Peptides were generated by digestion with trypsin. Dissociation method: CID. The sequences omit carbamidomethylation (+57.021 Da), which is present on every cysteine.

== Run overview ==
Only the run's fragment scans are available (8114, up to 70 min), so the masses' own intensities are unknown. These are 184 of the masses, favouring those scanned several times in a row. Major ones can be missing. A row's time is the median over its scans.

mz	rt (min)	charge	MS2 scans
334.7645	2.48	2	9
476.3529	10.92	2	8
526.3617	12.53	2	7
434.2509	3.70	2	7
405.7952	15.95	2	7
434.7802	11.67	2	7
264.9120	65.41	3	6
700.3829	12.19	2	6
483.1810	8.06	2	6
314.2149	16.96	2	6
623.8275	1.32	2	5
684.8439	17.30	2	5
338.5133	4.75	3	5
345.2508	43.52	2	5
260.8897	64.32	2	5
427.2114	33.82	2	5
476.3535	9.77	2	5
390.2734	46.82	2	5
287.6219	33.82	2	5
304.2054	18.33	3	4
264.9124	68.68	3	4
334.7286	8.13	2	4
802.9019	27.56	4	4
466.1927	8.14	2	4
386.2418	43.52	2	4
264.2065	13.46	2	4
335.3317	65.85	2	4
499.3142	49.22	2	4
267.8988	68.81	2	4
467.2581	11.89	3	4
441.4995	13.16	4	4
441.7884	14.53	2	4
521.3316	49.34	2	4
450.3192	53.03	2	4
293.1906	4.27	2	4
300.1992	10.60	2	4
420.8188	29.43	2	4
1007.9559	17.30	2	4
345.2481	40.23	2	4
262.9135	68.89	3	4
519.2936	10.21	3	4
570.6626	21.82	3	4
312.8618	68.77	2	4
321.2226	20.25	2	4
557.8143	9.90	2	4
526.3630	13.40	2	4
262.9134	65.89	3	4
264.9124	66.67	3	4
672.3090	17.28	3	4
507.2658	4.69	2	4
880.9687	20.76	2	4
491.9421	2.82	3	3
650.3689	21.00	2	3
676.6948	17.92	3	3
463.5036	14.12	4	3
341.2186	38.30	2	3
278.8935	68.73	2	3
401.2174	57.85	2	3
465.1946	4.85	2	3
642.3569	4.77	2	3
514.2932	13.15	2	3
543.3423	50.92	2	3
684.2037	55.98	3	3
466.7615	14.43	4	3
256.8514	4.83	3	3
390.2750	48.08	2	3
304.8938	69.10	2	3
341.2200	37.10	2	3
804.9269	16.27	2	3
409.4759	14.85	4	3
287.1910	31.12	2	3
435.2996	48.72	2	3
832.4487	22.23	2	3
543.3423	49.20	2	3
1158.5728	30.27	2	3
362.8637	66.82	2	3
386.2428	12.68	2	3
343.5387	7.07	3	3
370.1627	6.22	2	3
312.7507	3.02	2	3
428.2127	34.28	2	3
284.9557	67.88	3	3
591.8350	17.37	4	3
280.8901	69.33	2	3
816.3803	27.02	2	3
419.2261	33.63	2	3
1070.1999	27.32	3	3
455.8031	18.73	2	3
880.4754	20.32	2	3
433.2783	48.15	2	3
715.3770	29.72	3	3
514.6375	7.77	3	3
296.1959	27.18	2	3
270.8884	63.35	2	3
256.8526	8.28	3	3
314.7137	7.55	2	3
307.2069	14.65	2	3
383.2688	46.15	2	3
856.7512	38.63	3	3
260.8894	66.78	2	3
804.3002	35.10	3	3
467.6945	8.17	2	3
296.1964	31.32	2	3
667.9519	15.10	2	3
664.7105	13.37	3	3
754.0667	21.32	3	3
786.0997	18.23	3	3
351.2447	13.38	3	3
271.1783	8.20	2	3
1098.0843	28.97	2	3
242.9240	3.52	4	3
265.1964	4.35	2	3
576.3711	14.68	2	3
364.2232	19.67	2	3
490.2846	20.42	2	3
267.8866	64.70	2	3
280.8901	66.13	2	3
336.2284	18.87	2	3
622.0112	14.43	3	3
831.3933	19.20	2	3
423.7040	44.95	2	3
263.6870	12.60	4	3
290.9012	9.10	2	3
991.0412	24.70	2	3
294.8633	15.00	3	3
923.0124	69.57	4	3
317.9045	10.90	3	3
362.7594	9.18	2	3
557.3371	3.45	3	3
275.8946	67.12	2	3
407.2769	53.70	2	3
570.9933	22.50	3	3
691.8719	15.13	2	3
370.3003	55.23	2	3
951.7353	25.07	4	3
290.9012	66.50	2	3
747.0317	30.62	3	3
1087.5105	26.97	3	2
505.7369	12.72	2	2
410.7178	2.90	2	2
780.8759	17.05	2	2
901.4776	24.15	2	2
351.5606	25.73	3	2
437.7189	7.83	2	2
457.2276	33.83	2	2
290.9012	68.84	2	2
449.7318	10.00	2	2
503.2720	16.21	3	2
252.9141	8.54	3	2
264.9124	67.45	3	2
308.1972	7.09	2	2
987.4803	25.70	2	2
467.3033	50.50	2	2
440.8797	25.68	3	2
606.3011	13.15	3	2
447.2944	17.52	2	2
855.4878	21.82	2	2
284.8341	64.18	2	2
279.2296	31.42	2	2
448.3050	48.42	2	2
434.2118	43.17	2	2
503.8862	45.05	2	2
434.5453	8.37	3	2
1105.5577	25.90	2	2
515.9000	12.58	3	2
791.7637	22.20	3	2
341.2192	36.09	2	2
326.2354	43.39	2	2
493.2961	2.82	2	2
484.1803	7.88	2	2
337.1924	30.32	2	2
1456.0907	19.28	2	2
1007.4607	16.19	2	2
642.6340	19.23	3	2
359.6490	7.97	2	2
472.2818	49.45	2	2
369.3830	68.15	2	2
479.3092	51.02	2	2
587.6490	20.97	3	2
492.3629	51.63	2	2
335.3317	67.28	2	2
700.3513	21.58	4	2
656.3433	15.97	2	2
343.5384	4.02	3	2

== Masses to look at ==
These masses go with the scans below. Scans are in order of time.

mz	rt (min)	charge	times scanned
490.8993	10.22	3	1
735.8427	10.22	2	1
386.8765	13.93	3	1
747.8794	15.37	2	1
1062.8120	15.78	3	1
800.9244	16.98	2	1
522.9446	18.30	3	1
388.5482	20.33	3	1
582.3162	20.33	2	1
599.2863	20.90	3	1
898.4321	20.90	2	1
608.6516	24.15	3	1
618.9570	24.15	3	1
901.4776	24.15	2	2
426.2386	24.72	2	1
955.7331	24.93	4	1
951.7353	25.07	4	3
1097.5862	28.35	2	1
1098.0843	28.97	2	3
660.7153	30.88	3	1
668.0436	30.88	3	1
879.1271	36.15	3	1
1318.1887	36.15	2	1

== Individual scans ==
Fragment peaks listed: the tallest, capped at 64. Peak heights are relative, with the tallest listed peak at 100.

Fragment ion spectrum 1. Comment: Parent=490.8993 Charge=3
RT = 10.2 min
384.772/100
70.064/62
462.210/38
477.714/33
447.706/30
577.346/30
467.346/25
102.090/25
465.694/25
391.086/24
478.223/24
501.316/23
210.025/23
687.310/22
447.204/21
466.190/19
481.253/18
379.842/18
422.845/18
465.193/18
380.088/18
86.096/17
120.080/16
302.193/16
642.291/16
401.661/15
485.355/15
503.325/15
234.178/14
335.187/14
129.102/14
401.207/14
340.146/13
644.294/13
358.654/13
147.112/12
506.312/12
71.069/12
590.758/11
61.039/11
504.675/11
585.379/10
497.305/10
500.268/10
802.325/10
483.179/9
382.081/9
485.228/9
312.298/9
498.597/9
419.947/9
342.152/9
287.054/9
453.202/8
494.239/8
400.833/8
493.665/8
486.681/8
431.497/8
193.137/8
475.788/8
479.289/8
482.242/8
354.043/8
Peaks accounted for: no ion series assigned
Top hit: unidentified

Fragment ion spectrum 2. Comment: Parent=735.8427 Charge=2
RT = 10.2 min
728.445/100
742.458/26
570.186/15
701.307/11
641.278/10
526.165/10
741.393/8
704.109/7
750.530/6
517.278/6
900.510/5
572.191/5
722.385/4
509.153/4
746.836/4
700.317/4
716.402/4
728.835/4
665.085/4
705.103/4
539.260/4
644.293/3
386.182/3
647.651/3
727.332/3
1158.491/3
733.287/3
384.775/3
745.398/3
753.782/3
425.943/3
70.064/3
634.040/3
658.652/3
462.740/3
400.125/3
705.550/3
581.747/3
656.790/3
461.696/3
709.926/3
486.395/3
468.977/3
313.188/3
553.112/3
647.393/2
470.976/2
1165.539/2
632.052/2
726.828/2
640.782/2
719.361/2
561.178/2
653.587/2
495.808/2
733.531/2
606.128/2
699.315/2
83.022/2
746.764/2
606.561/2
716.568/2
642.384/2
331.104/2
Peaks accounted for: no ion series assigned
Top hit: unknown

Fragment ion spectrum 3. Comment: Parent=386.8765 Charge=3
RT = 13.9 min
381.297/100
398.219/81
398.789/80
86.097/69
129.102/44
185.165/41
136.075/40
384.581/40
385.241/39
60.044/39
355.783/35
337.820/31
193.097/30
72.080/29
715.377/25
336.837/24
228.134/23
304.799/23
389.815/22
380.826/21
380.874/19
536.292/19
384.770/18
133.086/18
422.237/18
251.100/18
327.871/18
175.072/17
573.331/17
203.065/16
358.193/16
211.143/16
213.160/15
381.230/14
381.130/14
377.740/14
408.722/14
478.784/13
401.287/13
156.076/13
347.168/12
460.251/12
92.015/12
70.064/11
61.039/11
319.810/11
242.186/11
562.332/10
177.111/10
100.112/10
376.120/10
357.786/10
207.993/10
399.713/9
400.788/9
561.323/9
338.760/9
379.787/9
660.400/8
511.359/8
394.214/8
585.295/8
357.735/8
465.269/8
Peaks accounted for: 60.044 a1 | 70.064 immonium P | 72.080 immonium V | 86.097 immonium L/I | 136.075 immonium Y | 156.076 y1 | 175.072 a2 | 203.065 b2 | 358.193 y6^2 | 380.874 parent-H2O^3 | 422.237 y7^2 | 478.784 y8^2 | 536.292 y9^2 | 715.377 y6
Top hit: SDLKPSLYVH [0.60]

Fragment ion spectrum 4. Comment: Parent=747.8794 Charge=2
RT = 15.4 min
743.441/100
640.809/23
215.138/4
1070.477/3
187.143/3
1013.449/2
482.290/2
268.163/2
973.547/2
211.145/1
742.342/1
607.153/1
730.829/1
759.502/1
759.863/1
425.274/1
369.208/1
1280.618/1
Peaks accounted for: 187.143 a2 | 215.138 b2 | 268.163 int. PLG | 425.274 b4 | 482.290 b5 | 640.809 y12^2 | 742.342 y6 | 1013.449 y9 | 1070.477 y10 | 1280.618 y12
Top hit: TLPLGPSSSSYETR [0.85]

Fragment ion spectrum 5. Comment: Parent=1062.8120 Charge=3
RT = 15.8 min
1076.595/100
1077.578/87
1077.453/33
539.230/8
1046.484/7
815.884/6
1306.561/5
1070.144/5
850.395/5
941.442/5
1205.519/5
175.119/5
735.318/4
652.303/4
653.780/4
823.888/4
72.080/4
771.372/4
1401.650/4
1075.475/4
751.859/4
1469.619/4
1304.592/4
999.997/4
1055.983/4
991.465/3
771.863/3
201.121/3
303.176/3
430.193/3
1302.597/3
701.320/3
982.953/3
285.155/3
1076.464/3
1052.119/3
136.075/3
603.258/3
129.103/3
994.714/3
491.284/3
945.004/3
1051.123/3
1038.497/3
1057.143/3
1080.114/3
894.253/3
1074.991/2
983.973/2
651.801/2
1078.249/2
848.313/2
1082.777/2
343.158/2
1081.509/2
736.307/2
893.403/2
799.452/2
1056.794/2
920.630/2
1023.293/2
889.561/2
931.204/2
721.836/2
Peaks accounted for: 72.080 immonium V | 136.075 immonium Y | 175.119 y1 | 201.121 a2 | 303.176 y2 | 343.158 b3 | 430.193 b4 | 539.230 y8^2 | 603.258 y9^2 | 651.801 b11^2 | 653.780 y10^2 | 735.318 y11^2 | 751.859 b13^2 | 771.372 b14-H2O^2 | 771.863 b14-NH3^2 | 823.888 b15^2 | 848.313 b7 | 850.395 b16-H2O^2 | 982.953 b18-NH3^2 | 991.465 b18^2 | 1046.484 b19-H2O^2 | 1056.794 parent-H2O^3 | 1057.143 parent-NH3^3 | 1075.475 b9 | 1077.453 y8 | 1205.519 y9 | 1302.597 b11 | 1306.561 y10 | 1401.650 b12 | 1469.619 y11
Top hit: DLNSCEEKVQVVTGSAYTQPCQTCQQR [0.99]

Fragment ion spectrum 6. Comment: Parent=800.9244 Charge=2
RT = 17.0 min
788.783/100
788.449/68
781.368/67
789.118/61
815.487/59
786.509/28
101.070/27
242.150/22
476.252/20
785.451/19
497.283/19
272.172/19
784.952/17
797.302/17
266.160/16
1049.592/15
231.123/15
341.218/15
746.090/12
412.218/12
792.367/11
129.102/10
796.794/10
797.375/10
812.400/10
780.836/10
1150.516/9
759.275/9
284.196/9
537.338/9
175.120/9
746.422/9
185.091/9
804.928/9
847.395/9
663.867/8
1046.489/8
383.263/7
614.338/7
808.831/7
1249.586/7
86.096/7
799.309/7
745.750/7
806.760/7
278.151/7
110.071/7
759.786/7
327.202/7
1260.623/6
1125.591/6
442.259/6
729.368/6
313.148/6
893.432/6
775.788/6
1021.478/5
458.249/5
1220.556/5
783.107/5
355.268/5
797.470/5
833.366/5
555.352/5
Peaks accounted for: 86.096 immonium L/I | 101.070 immonium Q | 242.150 b2 | 278.151 y2 | 341.218 b3 | 442.259 b4 | 458.249 y4-H2O | 476.252 y4 | 537.338 b5-H2O | 555.352 b5 | 847.395 y8 | 1046.489 y10 | 1125.591 b11 | 1260.623 y12
Top hit: IQVTIQAGDQAPTKM [0.85]

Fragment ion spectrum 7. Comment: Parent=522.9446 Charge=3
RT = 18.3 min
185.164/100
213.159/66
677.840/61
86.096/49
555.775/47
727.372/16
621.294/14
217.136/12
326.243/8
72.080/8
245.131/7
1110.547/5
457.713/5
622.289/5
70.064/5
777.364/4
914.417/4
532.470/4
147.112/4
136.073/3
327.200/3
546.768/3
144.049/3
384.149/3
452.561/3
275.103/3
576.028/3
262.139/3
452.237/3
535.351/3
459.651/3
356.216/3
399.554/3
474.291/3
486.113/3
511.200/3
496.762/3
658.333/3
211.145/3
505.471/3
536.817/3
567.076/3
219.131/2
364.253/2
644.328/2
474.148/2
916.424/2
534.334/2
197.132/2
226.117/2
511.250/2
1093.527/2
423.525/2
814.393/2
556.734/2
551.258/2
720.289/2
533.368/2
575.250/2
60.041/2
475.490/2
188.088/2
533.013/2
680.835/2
Peaks accounted for: 70.064 immonium P | 72.080 immonium V | 86.096 immonium L/I | 147.112 y1 | 185.164 a2 | 213.159 b2 | 217.136 int. LM-CO | 245.131 int. LM | 262.139 y2 | 326.243 b3 | 457.713 y8^2 | 546.768 y10-H2O^2 | 555.775 y10^2 | 621.294 y11^2 | 677.840 y12^2 | 727.372 y13^2 | 777.364 y7 | 914.417 y8 | 1093.527 y10-NH3 | 1110.547 y10
Top hit: IVLMPVHTDADIDK [0.99]

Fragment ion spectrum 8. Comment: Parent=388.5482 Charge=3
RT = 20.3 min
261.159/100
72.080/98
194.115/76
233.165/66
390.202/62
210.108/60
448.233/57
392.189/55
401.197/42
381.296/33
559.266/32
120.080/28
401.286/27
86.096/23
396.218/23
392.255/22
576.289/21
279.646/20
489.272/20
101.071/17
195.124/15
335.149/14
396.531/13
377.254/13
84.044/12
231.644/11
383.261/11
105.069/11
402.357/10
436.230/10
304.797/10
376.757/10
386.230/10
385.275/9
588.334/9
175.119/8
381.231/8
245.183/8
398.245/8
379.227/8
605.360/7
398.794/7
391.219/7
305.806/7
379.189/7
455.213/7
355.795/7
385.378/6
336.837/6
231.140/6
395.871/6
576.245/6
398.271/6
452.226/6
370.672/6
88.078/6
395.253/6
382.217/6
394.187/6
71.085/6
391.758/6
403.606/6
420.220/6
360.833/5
Peaks accounted for: 72.080 immonium V | 84.044 immonium E-H2O | 86.096 immonium L/I | 101.071 immonium Q | 120.080 immonium F | 175.119 y1 | 233.165 a2 | 261.159 b2 | 335.149 y2 | 390.202 b3 | 448.233 y3 | 489.272 b4 | 559.266 y4-NH3 | 576.289 y4 | 588.334 b5
Top hit: FLEVVQLCR [0.99]

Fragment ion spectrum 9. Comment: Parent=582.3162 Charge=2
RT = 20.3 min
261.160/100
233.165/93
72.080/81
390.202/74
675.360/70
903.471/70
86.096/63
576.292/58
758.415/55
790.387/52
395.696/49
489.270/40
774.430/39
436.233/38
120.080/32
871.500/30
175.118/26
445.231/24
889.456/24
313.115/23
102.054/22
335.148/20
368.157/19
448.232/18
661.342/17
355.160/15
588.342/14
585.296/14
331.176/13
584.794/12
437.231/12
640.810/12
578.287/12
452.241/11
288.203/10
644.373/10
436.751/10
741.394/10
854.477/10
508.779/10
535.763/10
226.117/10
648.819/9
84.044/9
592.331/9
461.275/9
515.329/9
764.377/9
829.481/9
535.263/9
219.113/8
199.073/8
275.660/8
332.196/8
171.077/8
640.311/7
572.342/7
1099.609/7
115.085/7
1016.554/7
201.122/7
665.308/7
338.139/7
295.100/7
Same neutral mass as scan 8, at another charge and at about the same time. Shared peaks include scan 8's b2, b3, b4, b5, y1, y2, y3 and y4.
Peaks accounted for: 72.080 immonium V | 84.044 immonium E-H2O | 86.096 immonium L/I | 102.054 immonium E | 120.080 immonium F | 175.118 y1 | 233.165 a2 | 261.160 b2 | 335.148 y2 | 390.202 b3 | 448.232 y3 | 452.241 y7^2 | 461.275 a4 | 489.270 b4 | 508.779 y8^2 | 576.292 y4 | 588.342 b5 | 675.360 y5 | 774.430 y6 | 829.481 b7 | 903.471 y7 | 1016.554 y8
Top hit: FLEVVQLCR [0.99]

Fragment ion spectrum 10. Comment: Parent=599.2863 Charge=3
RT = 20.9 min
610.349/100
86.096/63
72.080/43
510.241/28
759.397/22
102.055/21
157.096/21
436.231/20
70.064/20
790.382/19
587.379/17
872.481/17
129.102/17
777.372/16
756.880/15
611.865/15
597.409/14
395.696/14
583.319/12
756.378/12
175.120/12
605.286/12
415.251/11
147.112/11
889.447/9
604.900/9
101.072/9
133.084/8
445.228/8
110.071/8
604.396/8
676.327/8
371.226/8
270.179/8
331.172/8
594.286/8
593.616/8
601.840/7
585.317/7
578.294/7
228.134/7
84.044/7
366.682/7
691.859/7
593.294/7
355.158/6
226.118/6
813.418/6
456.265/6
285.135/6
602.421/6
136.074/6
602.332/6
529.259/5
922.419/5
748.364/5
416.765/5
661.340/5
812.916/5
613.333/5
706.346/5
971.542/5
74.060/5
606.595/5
Peaks accounted for: 70.064 immonium P | 74.060 y1^2 | 84.044 immonium E-H2O | 86.096 immonium L/I | 101.072 immonium Q | 102.055 immonium E | 110.071 immonium H | 129.102 y1-H2O | 147.112 y1 | 285.135 b2 | 510.241 y9^2 | 529.259 b4 | 578.294 y5 | 593.294 parent-H2O^3 | 593.616 parent-NH3^3 | 676.327 b5 | 706.346 y6 | 777.372 b6 | 922.419 y8
Top hit: FHMLFTPSEQSSAWK [0.99]

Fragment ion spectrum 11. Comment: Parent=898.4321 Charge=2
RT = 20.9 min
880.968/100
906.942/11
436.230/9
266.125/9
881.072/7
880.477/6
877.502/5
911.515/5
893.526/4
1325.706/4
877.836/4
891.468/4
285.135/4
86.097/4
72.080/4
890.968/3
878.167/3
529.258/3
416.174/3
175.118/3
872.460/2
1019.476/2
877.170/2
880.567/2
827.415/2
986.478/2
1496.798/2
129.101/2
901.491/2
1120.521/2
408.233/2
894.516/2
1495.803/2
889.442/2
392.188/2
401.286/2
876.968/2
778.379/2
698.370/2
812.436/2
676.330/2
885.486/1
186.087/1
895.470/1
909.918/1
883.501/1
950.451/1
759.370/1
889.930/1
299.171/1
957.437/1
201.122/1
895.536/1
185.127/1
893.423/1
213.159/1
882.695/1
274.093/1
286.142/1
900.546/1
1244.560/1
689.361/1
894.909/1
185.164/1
Same neutral mass as scan 10, at another charge and at about the same time. Recurring here: scan 10's b2, b4 and b5.
Peaks accounted for: 86.097 immonium L/I | 129.101 y1-H2O | 285.135 b2 | 416.174 b3 | 529.258 b4 | 676.330 b5 | 759.370 b6-H2O | 1019.476 y9 | 1120.521 y10
Top hit: FHMLFTPSEQSSAWK [0.90]

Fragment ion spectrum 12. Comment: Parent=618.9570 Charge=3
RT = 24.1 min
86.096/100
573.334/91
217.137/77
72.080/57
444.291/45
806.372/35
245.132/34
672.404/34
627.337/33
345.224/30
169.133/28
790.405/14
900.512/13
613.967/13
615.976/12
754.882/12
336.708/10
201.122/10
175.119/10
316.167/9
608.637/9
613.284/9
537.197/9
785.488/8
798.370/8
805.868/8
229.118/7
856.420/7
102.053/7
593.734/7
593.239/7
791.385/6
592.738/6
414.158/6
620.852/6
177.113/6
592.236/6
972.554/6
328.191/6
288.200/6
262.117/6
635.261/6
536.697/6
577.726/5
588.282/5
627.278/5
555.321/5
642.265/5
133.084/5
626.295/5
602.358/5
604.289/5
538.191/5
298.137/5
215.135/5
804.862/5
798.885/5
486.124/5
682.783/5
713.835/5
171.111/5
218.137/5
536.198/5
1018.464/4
Peaks accounted for: 72.080 immonium V | 86.096 immonium L/I | 102.053 immonium E | 171.111 int. VA | 175.119 y1 | 201.122 int. VE-CO | 217.137 a2 | 229.118 int. VE | 245.132 b2 | 288.200 y2 | 316.167 b3 | 336.708 y6^2 | 345.224 y3 | 444.291 y4 | 555.321 y5-H2O | 573.334 y5 | 588.282 b6 | 613.284 parent-NH3^3 | 672.404 y6 | 785.488 y7 | 805.868 y16^2
Top hit: LMANSAGSVADLVEVGIR and an iron(III) ion in place of three protons (+52.911 Da), position not fixed by the fragments [0.90]

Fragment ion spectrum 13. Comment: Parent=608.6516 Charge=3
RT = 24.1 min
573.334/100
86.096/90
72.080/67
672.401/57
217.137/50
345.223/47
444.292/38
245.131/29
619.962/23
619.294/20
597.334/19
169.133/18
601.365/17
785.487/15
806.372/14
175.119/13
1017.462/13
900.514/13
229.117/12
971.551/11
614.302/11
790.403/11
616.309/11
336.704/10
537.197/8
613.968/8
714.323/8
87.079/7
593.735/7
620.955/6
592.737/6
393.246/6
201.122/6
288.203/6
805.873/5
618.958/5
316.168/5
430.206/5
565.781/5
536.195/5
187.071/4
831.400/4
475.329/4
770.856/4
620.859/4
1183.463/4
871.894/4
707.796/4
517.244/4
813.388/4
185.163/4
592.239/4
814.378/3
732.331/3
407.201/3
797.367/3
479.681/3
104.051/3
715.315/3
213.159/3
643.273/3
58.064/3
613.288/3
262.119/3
Against scan 12, this peptide measures about 30.92 Da lighter. Recurring here: that scan's y1, y2, y3, y4, y5, y6, y6^2 and y7. Moved by the same mass, divided by the ion's charge: that scan's y16^2 to 790.403.
Peaks accounted for: 72.080 immonium V | 86.096 immonium L/I | 104.051 immonium M | 175.119 y1 | 185.163 int. LV-CO | 201.122 int. VE-CO | 213.159 int. LV | 217.137 a2 | 229.117 int. VE | 245.131 b2 | 288.203 y2 | 316.168 b3 | 336.704 y6^2 | 345.223 y3 | 393.246 y7^2 | 430.206 b4 | 444.292 y4 | 517.244 b5 | 573.334 y5 | 672.401 y6 | 714.323 b8-H2O | 732.331 b8 | 785.487 y7 | 790.403 y16^2 | 813.388 b9-H2O | 814.378 b9-NH3 | 831.400 b9
Top hit: LMANSAGSVADLVEVGIR + a sodium ion in place of a proton (+21.982 Da) (site open) [0.90]

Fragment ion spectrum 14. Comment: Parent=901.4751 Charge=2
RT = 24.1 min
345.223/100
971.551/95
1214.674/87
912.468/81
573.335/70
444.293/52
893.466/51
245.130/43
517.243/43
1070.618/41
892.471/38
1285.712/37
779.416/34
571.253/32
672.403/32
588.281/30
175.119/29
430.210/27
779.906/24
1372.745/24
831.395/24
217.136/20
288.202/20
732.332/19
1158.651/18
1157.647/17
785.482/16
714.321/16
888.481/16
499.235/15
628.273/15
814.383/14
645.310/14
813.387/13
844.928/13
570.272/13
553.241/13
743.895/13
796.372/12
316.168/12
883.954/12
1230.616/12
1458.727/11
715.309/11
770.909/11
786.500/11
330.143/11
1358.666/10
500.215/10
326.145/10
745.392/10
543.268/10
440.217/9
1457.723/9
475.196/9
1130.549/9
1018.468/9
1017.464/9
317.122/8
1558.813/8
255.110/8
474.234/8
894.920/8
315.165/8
Against scan 13, this peptide measures about 22.00 Da lighter. Recurring here: that scan's b9, y1, y2, y3, y4, y5, y6 and y7. Shifted by that mass, divided by the ion's charge: that scan's y16^2 to 779.416.
Peaks accounted for: 175.119 y1 | 217.136 a2 | 245.130 b2 | 288.202 y2 | 315.165 int. AGSV | 316.168 b3 | 330.143 int. NSAG | 345.223 y3 | 430.210 b4 | 444.293 y4 | 499.235 b5-H2O | 500.215 b5-NH3 | 517.243 b5 | 570.272 b6-H2O | 571.253 b6-NH3 | 573.335 y5 | 588.281 b6 | 628.273 b7-NH3 | 645.310 b7 | 672.403 y6 | 714.321 b8-H2O | 715.309 b8-NH3 | 732.332 b8 | 743.895 y15^2 | 770.909 y16-NH3^2 | 779.416 y16^2 | 785.482 y7 | 813.387 b9-H2O | 814.383 b9-NH3 | 831.395 b9 | 844.928 y17^2 | 892.471 parent-H2O^2 | 971.551 y9 | 1017.464 b11 | 1018.468 b11 13C | 1070.618 y10 | 1130.549 b12 | 1157.647 y11 | 1158.651 y11 13C | 1214.674 y12 | 1285.712 y13 | 1358.666 b14 | 1372.745 y14 | 1457.723 b15 | 1458.727 b15 13C
Top hit: LMANSAGSVADLVEVGIR [0.99]

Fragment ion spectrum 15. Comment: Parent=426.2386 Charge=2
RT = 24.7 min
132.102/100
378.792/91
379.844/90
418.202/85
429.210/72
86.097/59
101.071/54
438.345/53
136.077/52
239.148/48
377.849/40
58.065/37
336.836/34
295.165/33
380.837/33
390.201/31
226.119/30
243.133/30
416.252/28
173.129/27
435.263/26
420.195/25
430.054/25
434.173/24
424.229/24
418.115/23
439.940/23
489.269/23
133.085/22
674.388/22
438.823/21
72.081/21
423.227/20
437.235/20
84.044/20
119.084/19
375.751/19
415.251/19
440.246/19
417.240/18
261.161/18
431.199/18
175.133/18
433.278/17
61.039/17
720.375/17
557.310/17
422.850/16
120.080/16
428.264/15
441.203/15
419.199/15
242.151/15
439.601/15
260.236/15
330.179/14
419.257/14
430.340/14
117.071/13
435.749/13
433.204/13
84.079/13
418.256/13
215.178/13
Peaks accounted for: no ion series assigned
Top hit: unassigned

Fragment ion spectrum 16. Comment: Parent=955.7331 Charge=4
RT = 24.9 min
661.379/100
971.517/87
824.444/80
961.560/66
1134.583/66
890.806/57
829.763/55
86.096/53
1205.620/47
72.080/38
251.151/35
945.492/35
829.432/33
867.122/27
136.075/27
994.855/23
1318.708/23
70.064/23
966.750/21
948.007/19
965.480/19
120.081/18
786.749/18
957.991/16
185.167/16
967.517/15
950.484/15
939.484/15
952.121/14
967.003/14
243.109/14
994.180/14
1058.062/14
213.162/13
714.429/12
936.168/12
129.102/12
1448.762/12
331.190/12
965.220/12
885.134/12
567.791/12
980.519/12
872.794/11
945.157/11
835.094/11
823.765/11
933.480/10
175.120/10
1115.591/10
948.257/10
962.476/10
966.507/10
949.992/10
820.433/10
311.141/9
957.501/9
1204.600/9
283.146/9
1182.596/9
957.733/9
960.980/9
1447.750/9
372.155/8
Peaks accounted for: 70.064 immonium P | 72.080 immonium V | 86.096 immonium L/I | 120.081 immonium F | 136.075 immonium Y | 175.120 y1 | 251.151 b2 | 331.190 y5^2 | 372.155 int. NQE | 567.791 y8^2 | 661.379 y5 | 824.444 y6 | 950.484 b25^3 | 971.517 y7 | 1134.583 y8 | 1205.620 y9 | 1318.708 y10 | 1447.750 y11 | 1448.762 y11 13C
Top hit: LHSMKEGIHAQQKEPM(+15.99)IGVNQELAYFYPELFR [0.45]; or LHSM(+15.99)KEGIHAQQKEPMIGVNQELAYFYPELFR [0.40]

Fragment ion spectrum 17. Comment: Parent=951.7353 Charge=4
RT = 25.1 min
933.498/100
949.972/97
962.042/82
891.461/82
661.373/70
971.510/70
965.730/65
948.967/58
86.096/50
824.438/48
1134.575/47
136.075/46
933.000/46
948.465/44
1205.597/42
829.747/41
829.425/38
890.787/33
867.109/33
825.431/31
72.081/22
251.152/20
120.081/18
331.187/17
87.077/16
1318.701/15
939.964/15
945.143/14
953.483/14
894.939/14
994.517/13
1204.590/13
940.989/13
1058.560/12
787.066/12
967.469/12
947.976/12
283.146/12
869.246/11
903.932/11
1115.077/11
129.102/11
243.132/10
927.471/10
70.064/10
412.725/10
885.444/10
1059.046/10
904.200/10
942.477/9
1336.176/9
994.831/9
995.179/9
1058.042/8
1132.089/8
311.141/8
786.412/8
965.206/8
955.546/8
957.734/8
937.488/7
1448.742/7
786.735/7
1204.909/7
Peaks accounted for: 70.064 immonium P | 72.081 immonium V | 86.096 immonium L/I | 120.081 immonium F | 136.075 immonium Y | 251.152 b2 | 283.146 int. YF-CO | 311.141 int. YF | 331.187 y5^2 | 412.725 y6^2 | 661.373 y5 | 786.412 b21^3 | 824.438 y6 | 829.425 b22^3 | 867.109 b23^3 | 890.787 b24^3 | 894.939 y14^2 | 945.143 b25^3 | 953.483 y7-H2O | 971.510 y7 | 1058.042 b19^2 | 1115.077 b20^2 | 1134.575 y8 | 1205.597 y9 | 1318.701 y10
Top hit: LHSMKEGIHAQQKEPMIGVNQELAYFYPELFR [0.90]

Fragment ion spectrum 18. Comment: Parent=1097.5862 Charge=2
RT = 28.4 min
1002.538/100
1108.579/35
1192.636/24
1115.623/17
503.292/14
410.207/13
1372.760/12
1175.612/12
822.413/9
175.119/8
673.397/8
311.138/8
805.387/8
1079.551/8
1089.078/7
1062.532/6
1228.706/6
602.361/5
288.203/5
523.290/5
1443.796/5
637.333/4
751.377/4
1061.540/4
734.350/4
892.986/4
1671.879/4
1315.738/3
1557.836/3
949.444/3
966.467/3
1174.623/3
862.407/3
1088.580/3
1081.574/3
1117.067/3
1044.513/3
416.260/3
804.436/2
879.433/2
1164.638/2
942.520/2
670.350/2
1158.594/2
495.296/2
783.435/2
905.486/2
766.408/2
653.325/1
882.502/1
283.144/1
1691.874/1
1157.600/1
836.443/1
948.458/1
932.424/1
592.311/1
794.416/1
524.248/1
Peaks accounted for: 175.119 y1 | 283.144 a2 | 288.203 y2 | 311.138 b2 | 410.207 b3 | 416.260 y3 | 495.296 a4 | 503.292 y4 | 523.290 b4 | 602.361 y5 | 637.333 b5 | 673.397 y6 | 734.350 b6-NH3 | 751.377 b6 | 794.416 a7 | 804.436 y7 | 805.387 b7-NH3 | 822.413 b7 | 836.443 y16^2 | 862.407 b8-NH3 | 879.433 b8 | 892.986 y17^2 | 905.486 y8 | 942.520 y18^2 | 948.458 b9-H2O | 949.444 b9-NH3 | 966.467 b9 | 1002.538 y9 | 1061.540 b10-H2O | 1062.532 b10-NH3 | 1079.551 b10 | 1088.580 parent-H2O^2 | 1089.078 parent-NH3^2 | 1115.623 y10 | 1164.638 a11 | 1174.623 b11-H2O | 1175.612 b11-NH3 | 1192.636 b11 | 1228.706 y11 | 1315.738 y12 | 1372.760 y13 | 1443.796 y14 | 1557.836 y15 | 1671.879 y16 | 1691.874 b16
Top hit: YFVLNNAGSLIPTMAVSQLR [0.99]

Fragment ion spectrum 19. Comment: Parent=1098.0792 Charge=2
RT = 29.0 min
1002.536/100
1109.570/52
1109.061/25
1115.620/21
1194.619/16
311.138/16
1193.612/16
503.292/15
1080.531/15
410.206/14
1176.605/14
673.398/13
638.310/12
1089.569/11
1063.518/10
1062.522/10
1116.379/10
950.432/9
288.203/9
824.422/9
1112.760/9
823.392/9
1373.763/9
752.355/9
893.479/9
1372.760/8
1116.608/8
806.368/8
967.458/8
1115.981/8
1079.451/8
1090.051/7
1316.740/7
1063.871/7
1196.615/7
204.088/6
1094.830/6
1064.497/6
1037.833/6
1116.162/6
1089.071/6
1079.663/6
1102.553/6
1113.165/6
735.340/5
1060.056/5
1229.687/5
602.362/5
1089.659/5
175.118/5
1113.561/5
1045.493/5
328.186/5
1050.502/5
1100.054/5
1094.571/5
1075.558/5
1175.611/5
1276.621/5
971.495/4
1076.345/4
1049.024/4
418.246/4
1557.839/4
Relative to scan 18, the neutral mass is about 0.99 Da heavier. Recurring here: scan 18's y2, y4, y5, y6, y9, y10, y13 and y15. Moved by the same mass: scan 18's b5 to 638.310, b6 to 752.355, b7 to 823.392, b9 to 967.458, b10 to 1080.531.
Peaks accounted for: 175.118 y1 | 288.203 y2 | 311.138 b2 | 328.186 int. VLN(+0.98) | 410.206 b3 | 503.292 y4 | 602.362 y5 | 638.310 b5 | 673.398 y6 | 735.340 b6-NH3 | 752.355 b6 | 806.368 b7-NH3 | 823.392 b7 | 893.479 y17^2 | 950.432 b9-NH3 | 967.458 b9 | 1002.536 y9 | 1062.522 b10-H2O | 1063.518 b10-H2O 13C | 1080.531 b10 | 1089.071 parent-H2O^2 | 1089.569 parent-NH3^2 | 1115.620 y10 | 1175.611 b11-H2O | 1193.612 b11 | 1194.619 b11 13C | 1372.760 y13 | 1373.763 y13 13C | 1557.839 y15
Top hit: YFVLN(+0.98)NAGSLIPTMAVSQLR [0.95]

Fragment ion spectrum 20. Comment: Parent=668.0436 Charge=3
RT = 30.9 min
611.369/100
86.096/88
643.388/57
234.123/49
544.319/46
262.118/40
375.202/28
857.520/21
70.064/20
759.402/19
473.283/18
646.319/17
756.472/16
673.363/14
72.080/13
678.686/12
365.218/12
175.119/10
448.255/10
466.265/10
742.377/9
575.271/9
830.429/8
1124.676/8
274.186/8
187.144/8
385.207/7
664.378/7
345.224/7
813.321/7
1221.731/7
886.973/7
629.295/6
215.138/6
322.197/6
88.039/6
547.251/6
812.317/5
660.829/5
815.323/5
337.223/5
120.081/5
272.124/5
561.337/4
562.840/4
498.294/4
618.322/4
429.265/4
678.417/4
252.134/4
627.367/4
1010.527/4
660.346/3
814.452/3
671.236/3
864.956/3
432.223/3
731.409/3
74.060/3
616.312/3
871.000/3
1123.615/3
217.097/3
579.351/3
Peaks accounted for: no ion series assigned
Top hit: unassigned

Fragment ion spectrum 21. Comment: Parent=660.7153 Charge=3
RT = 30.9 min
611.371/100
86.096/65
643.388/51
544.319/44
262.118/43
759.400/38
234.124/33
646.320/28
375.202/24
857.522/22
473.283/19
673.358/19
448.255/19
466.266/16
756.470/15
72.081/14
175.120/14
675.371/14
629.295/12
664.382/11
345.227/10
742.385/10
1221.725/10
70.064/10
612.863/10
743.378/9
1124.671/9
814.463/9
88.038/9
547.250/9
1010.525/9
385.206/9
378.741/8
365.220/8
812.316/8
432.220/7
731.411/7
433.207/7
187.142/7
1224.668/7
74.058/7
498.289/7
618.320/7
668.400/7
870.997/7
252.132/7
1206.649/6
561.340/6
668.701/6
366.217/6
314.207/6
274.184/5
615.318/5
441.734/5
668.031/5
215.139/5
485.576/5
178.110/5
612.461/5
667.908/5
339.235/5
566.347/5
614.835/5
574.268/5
Peaks accounted for: 70.064 immonium P | 72.081 immonium V | 86.096 immonium L/I | 88.038 immonium D | 175.120 y1 | 187.142 int. IT-CO | 215.139 int. IT | 234.124 a2 | 252.132 int. PPG | 262.118 b2 | 274.184 y2 | 314.207 int. TIV | 345.227 y3 | 365.220 int. IPPG | 375.202 b3 | 378.741 y7^2 | 385.206 int. LGDV | 432.220 b4 | 433.207 int. FLGD | 466.266 int. PPGIT | 473.283 y4 | 544.319 y5 | 547.250 b5 | 611.371 y12^2 | 618.320 a6 | 629.295 b6-NH3 | 643.388 y6 | 646.320 b6 | 667.908 y13^2 | 731.411 a7 | 742.385 b7-NH3 | 756.470 y7 | 759.400 b7 | 857.522 y8 | 1010.525 b10 | 1124.671 y11 | 1206.649 b12-H2O | 1221.725 y12 | 1224.668 b12
Top hit: NFLGDVIPPGITIVAQAVR [0.99]

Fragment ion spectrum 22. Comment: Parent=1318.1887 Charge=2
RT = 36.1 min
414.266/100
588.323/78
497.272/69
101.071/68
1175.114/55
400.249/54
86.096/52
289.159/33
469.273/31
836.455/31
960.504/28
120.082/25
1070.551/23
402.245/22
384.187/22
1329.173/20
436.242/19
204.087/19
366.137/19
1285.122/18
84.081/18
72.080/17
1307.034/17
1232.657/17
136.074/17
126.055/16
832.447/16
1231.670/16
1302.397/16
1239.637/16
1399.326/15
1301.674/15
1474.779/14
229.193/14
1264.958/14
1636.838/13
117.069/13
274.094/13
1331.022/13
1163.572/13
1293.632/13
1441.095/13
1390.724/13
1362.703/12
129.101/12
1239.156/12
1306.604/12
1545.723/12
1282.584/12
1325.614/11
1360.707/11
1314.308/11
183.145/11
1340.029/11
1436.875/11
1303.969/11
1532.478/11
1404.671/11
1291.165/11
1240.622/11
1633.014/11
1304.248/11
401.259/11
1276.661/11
Peaks accounted for: 86.096 immonium L/I | 101.071 immonium Q | 136.074 immonium Y | 289.159 y2 | 384.187 b4 | 402.245 y3 | 469.273 a5 | 497.272 b5 | 588.323 y4 | 832.447 y6 | 836.455 b8 | 960.504 y7 | 1175.114 y19^2 | 1231.670 y10 | 1239.156 y20^2 | 1360.707 y11 | 1545.723 b14-NH3 | 1636.838 y13
Top hit: SAQPLPEIYYIEGTLQMIWINR [0.99]

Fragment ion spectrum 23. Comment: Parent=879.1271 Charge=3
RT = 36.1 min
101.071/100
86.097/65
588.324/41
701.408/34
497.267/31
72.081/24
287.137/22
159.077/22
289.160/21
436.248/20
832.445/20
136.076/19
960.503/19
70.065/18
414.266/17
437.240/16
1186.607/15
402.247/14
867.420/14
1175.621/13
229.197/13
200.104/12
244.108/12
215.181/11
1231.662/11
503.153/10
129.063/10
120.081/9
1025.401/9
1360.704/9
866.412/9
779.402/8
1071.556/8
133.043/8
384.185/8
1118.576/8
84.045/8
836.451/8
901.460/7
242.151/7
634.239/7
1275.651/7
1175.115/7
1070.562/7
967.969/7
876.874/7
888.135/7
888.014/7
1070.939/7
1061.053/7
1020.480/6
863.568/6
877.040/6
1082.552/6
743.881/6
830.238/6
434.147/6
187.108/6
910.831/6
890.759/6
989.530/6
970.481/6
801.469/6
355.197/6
The same neutral mass as scan 22, in a different charge state and at about the same time. The peaks in common include scan 22's y2, y3, y4, y6, y7, y10, y11 and y19^2.
Peaks accounted for: 70.065 immonium P | 84.045 immonium E-H2O | 86.097 immonium L/I | 101.071 immonium Q | 136.076 immonium Y | 159.077 b2 | 200.104 int. AQ | 242.151 int. LQ | 287.137 b3 | 289.160 y2 | 384.185 b4 | 402.247 y3 | 437.240 int. PLPE | 497.267 b5 | 588.324 y4 | 701.408 y5 | 779.402 int. PEIYYI | 832.445 y6 | 836.451 b8 | 960.503 y7 | 1061.053 y17-H2O^2 | 1175.115 y19^2 | 1175.621 y19^2 13C | 1231.662 y10 | 1275.651 b11 | 1360.704 y11
Top hit: SAQPLPEIYYIEGTLQMIWINR [0.99]

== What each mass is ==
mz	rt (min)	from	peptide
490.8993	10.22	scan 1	not assigned
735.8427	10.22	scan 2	not assigned
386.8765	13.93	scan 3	SDLKPSLYVH (uncertain)
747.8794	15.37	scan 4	TLPLGPSSSSYETR
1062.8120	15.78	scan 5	DLNSCEEKVQVVTGSAYTQPCQTCQQR
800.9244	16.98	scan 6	IQVTIQAGDQAPTKM
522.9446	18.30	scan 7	IVLMPVHTDADIDK
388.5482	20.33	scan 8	FLEVVQLCR
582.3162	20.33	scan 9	FLEVVQLCR
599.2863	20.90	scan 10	FHMLFTPSEQSSAWK
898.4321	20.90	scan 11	FHMLFTPSEQSSAWK
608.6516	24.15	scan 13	LMANSAGSVADLVEVGIR, carrying a sodium ion in place of a proton (+21.982 Da) at an undetermined site
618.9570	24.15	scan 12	LMANSAGSVADLVEVGIR + an iron(III) ion in place of three protons (+52.911 Da) (site open)
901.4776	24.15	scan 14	LMANSAGSVADLVEVGIR
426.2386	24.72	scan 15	not assigned
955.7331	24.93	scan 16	LHSMKEGIHAQQKEPM(+15.99)IGVNQELAYFYPELFR (site uncertain)
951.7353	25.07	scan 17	LHSMKEGIHAQQKEPMIGVNQELAYFYPELFR
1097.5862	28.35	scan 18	YFVLNNAGSLIPTMAVSQLR
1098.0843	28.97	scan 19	YFVLN(+0.98)NAGSLIPTMAVSQLR
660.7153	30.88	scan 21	NFLGDVIPPGITIVAQAVR
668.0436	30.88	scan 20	not assigned
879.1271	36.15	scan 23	SAQPLPEIYYIEGTLQMIWINR
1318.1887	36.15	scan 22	SAQPLPEIYYIEGTLQMIWINR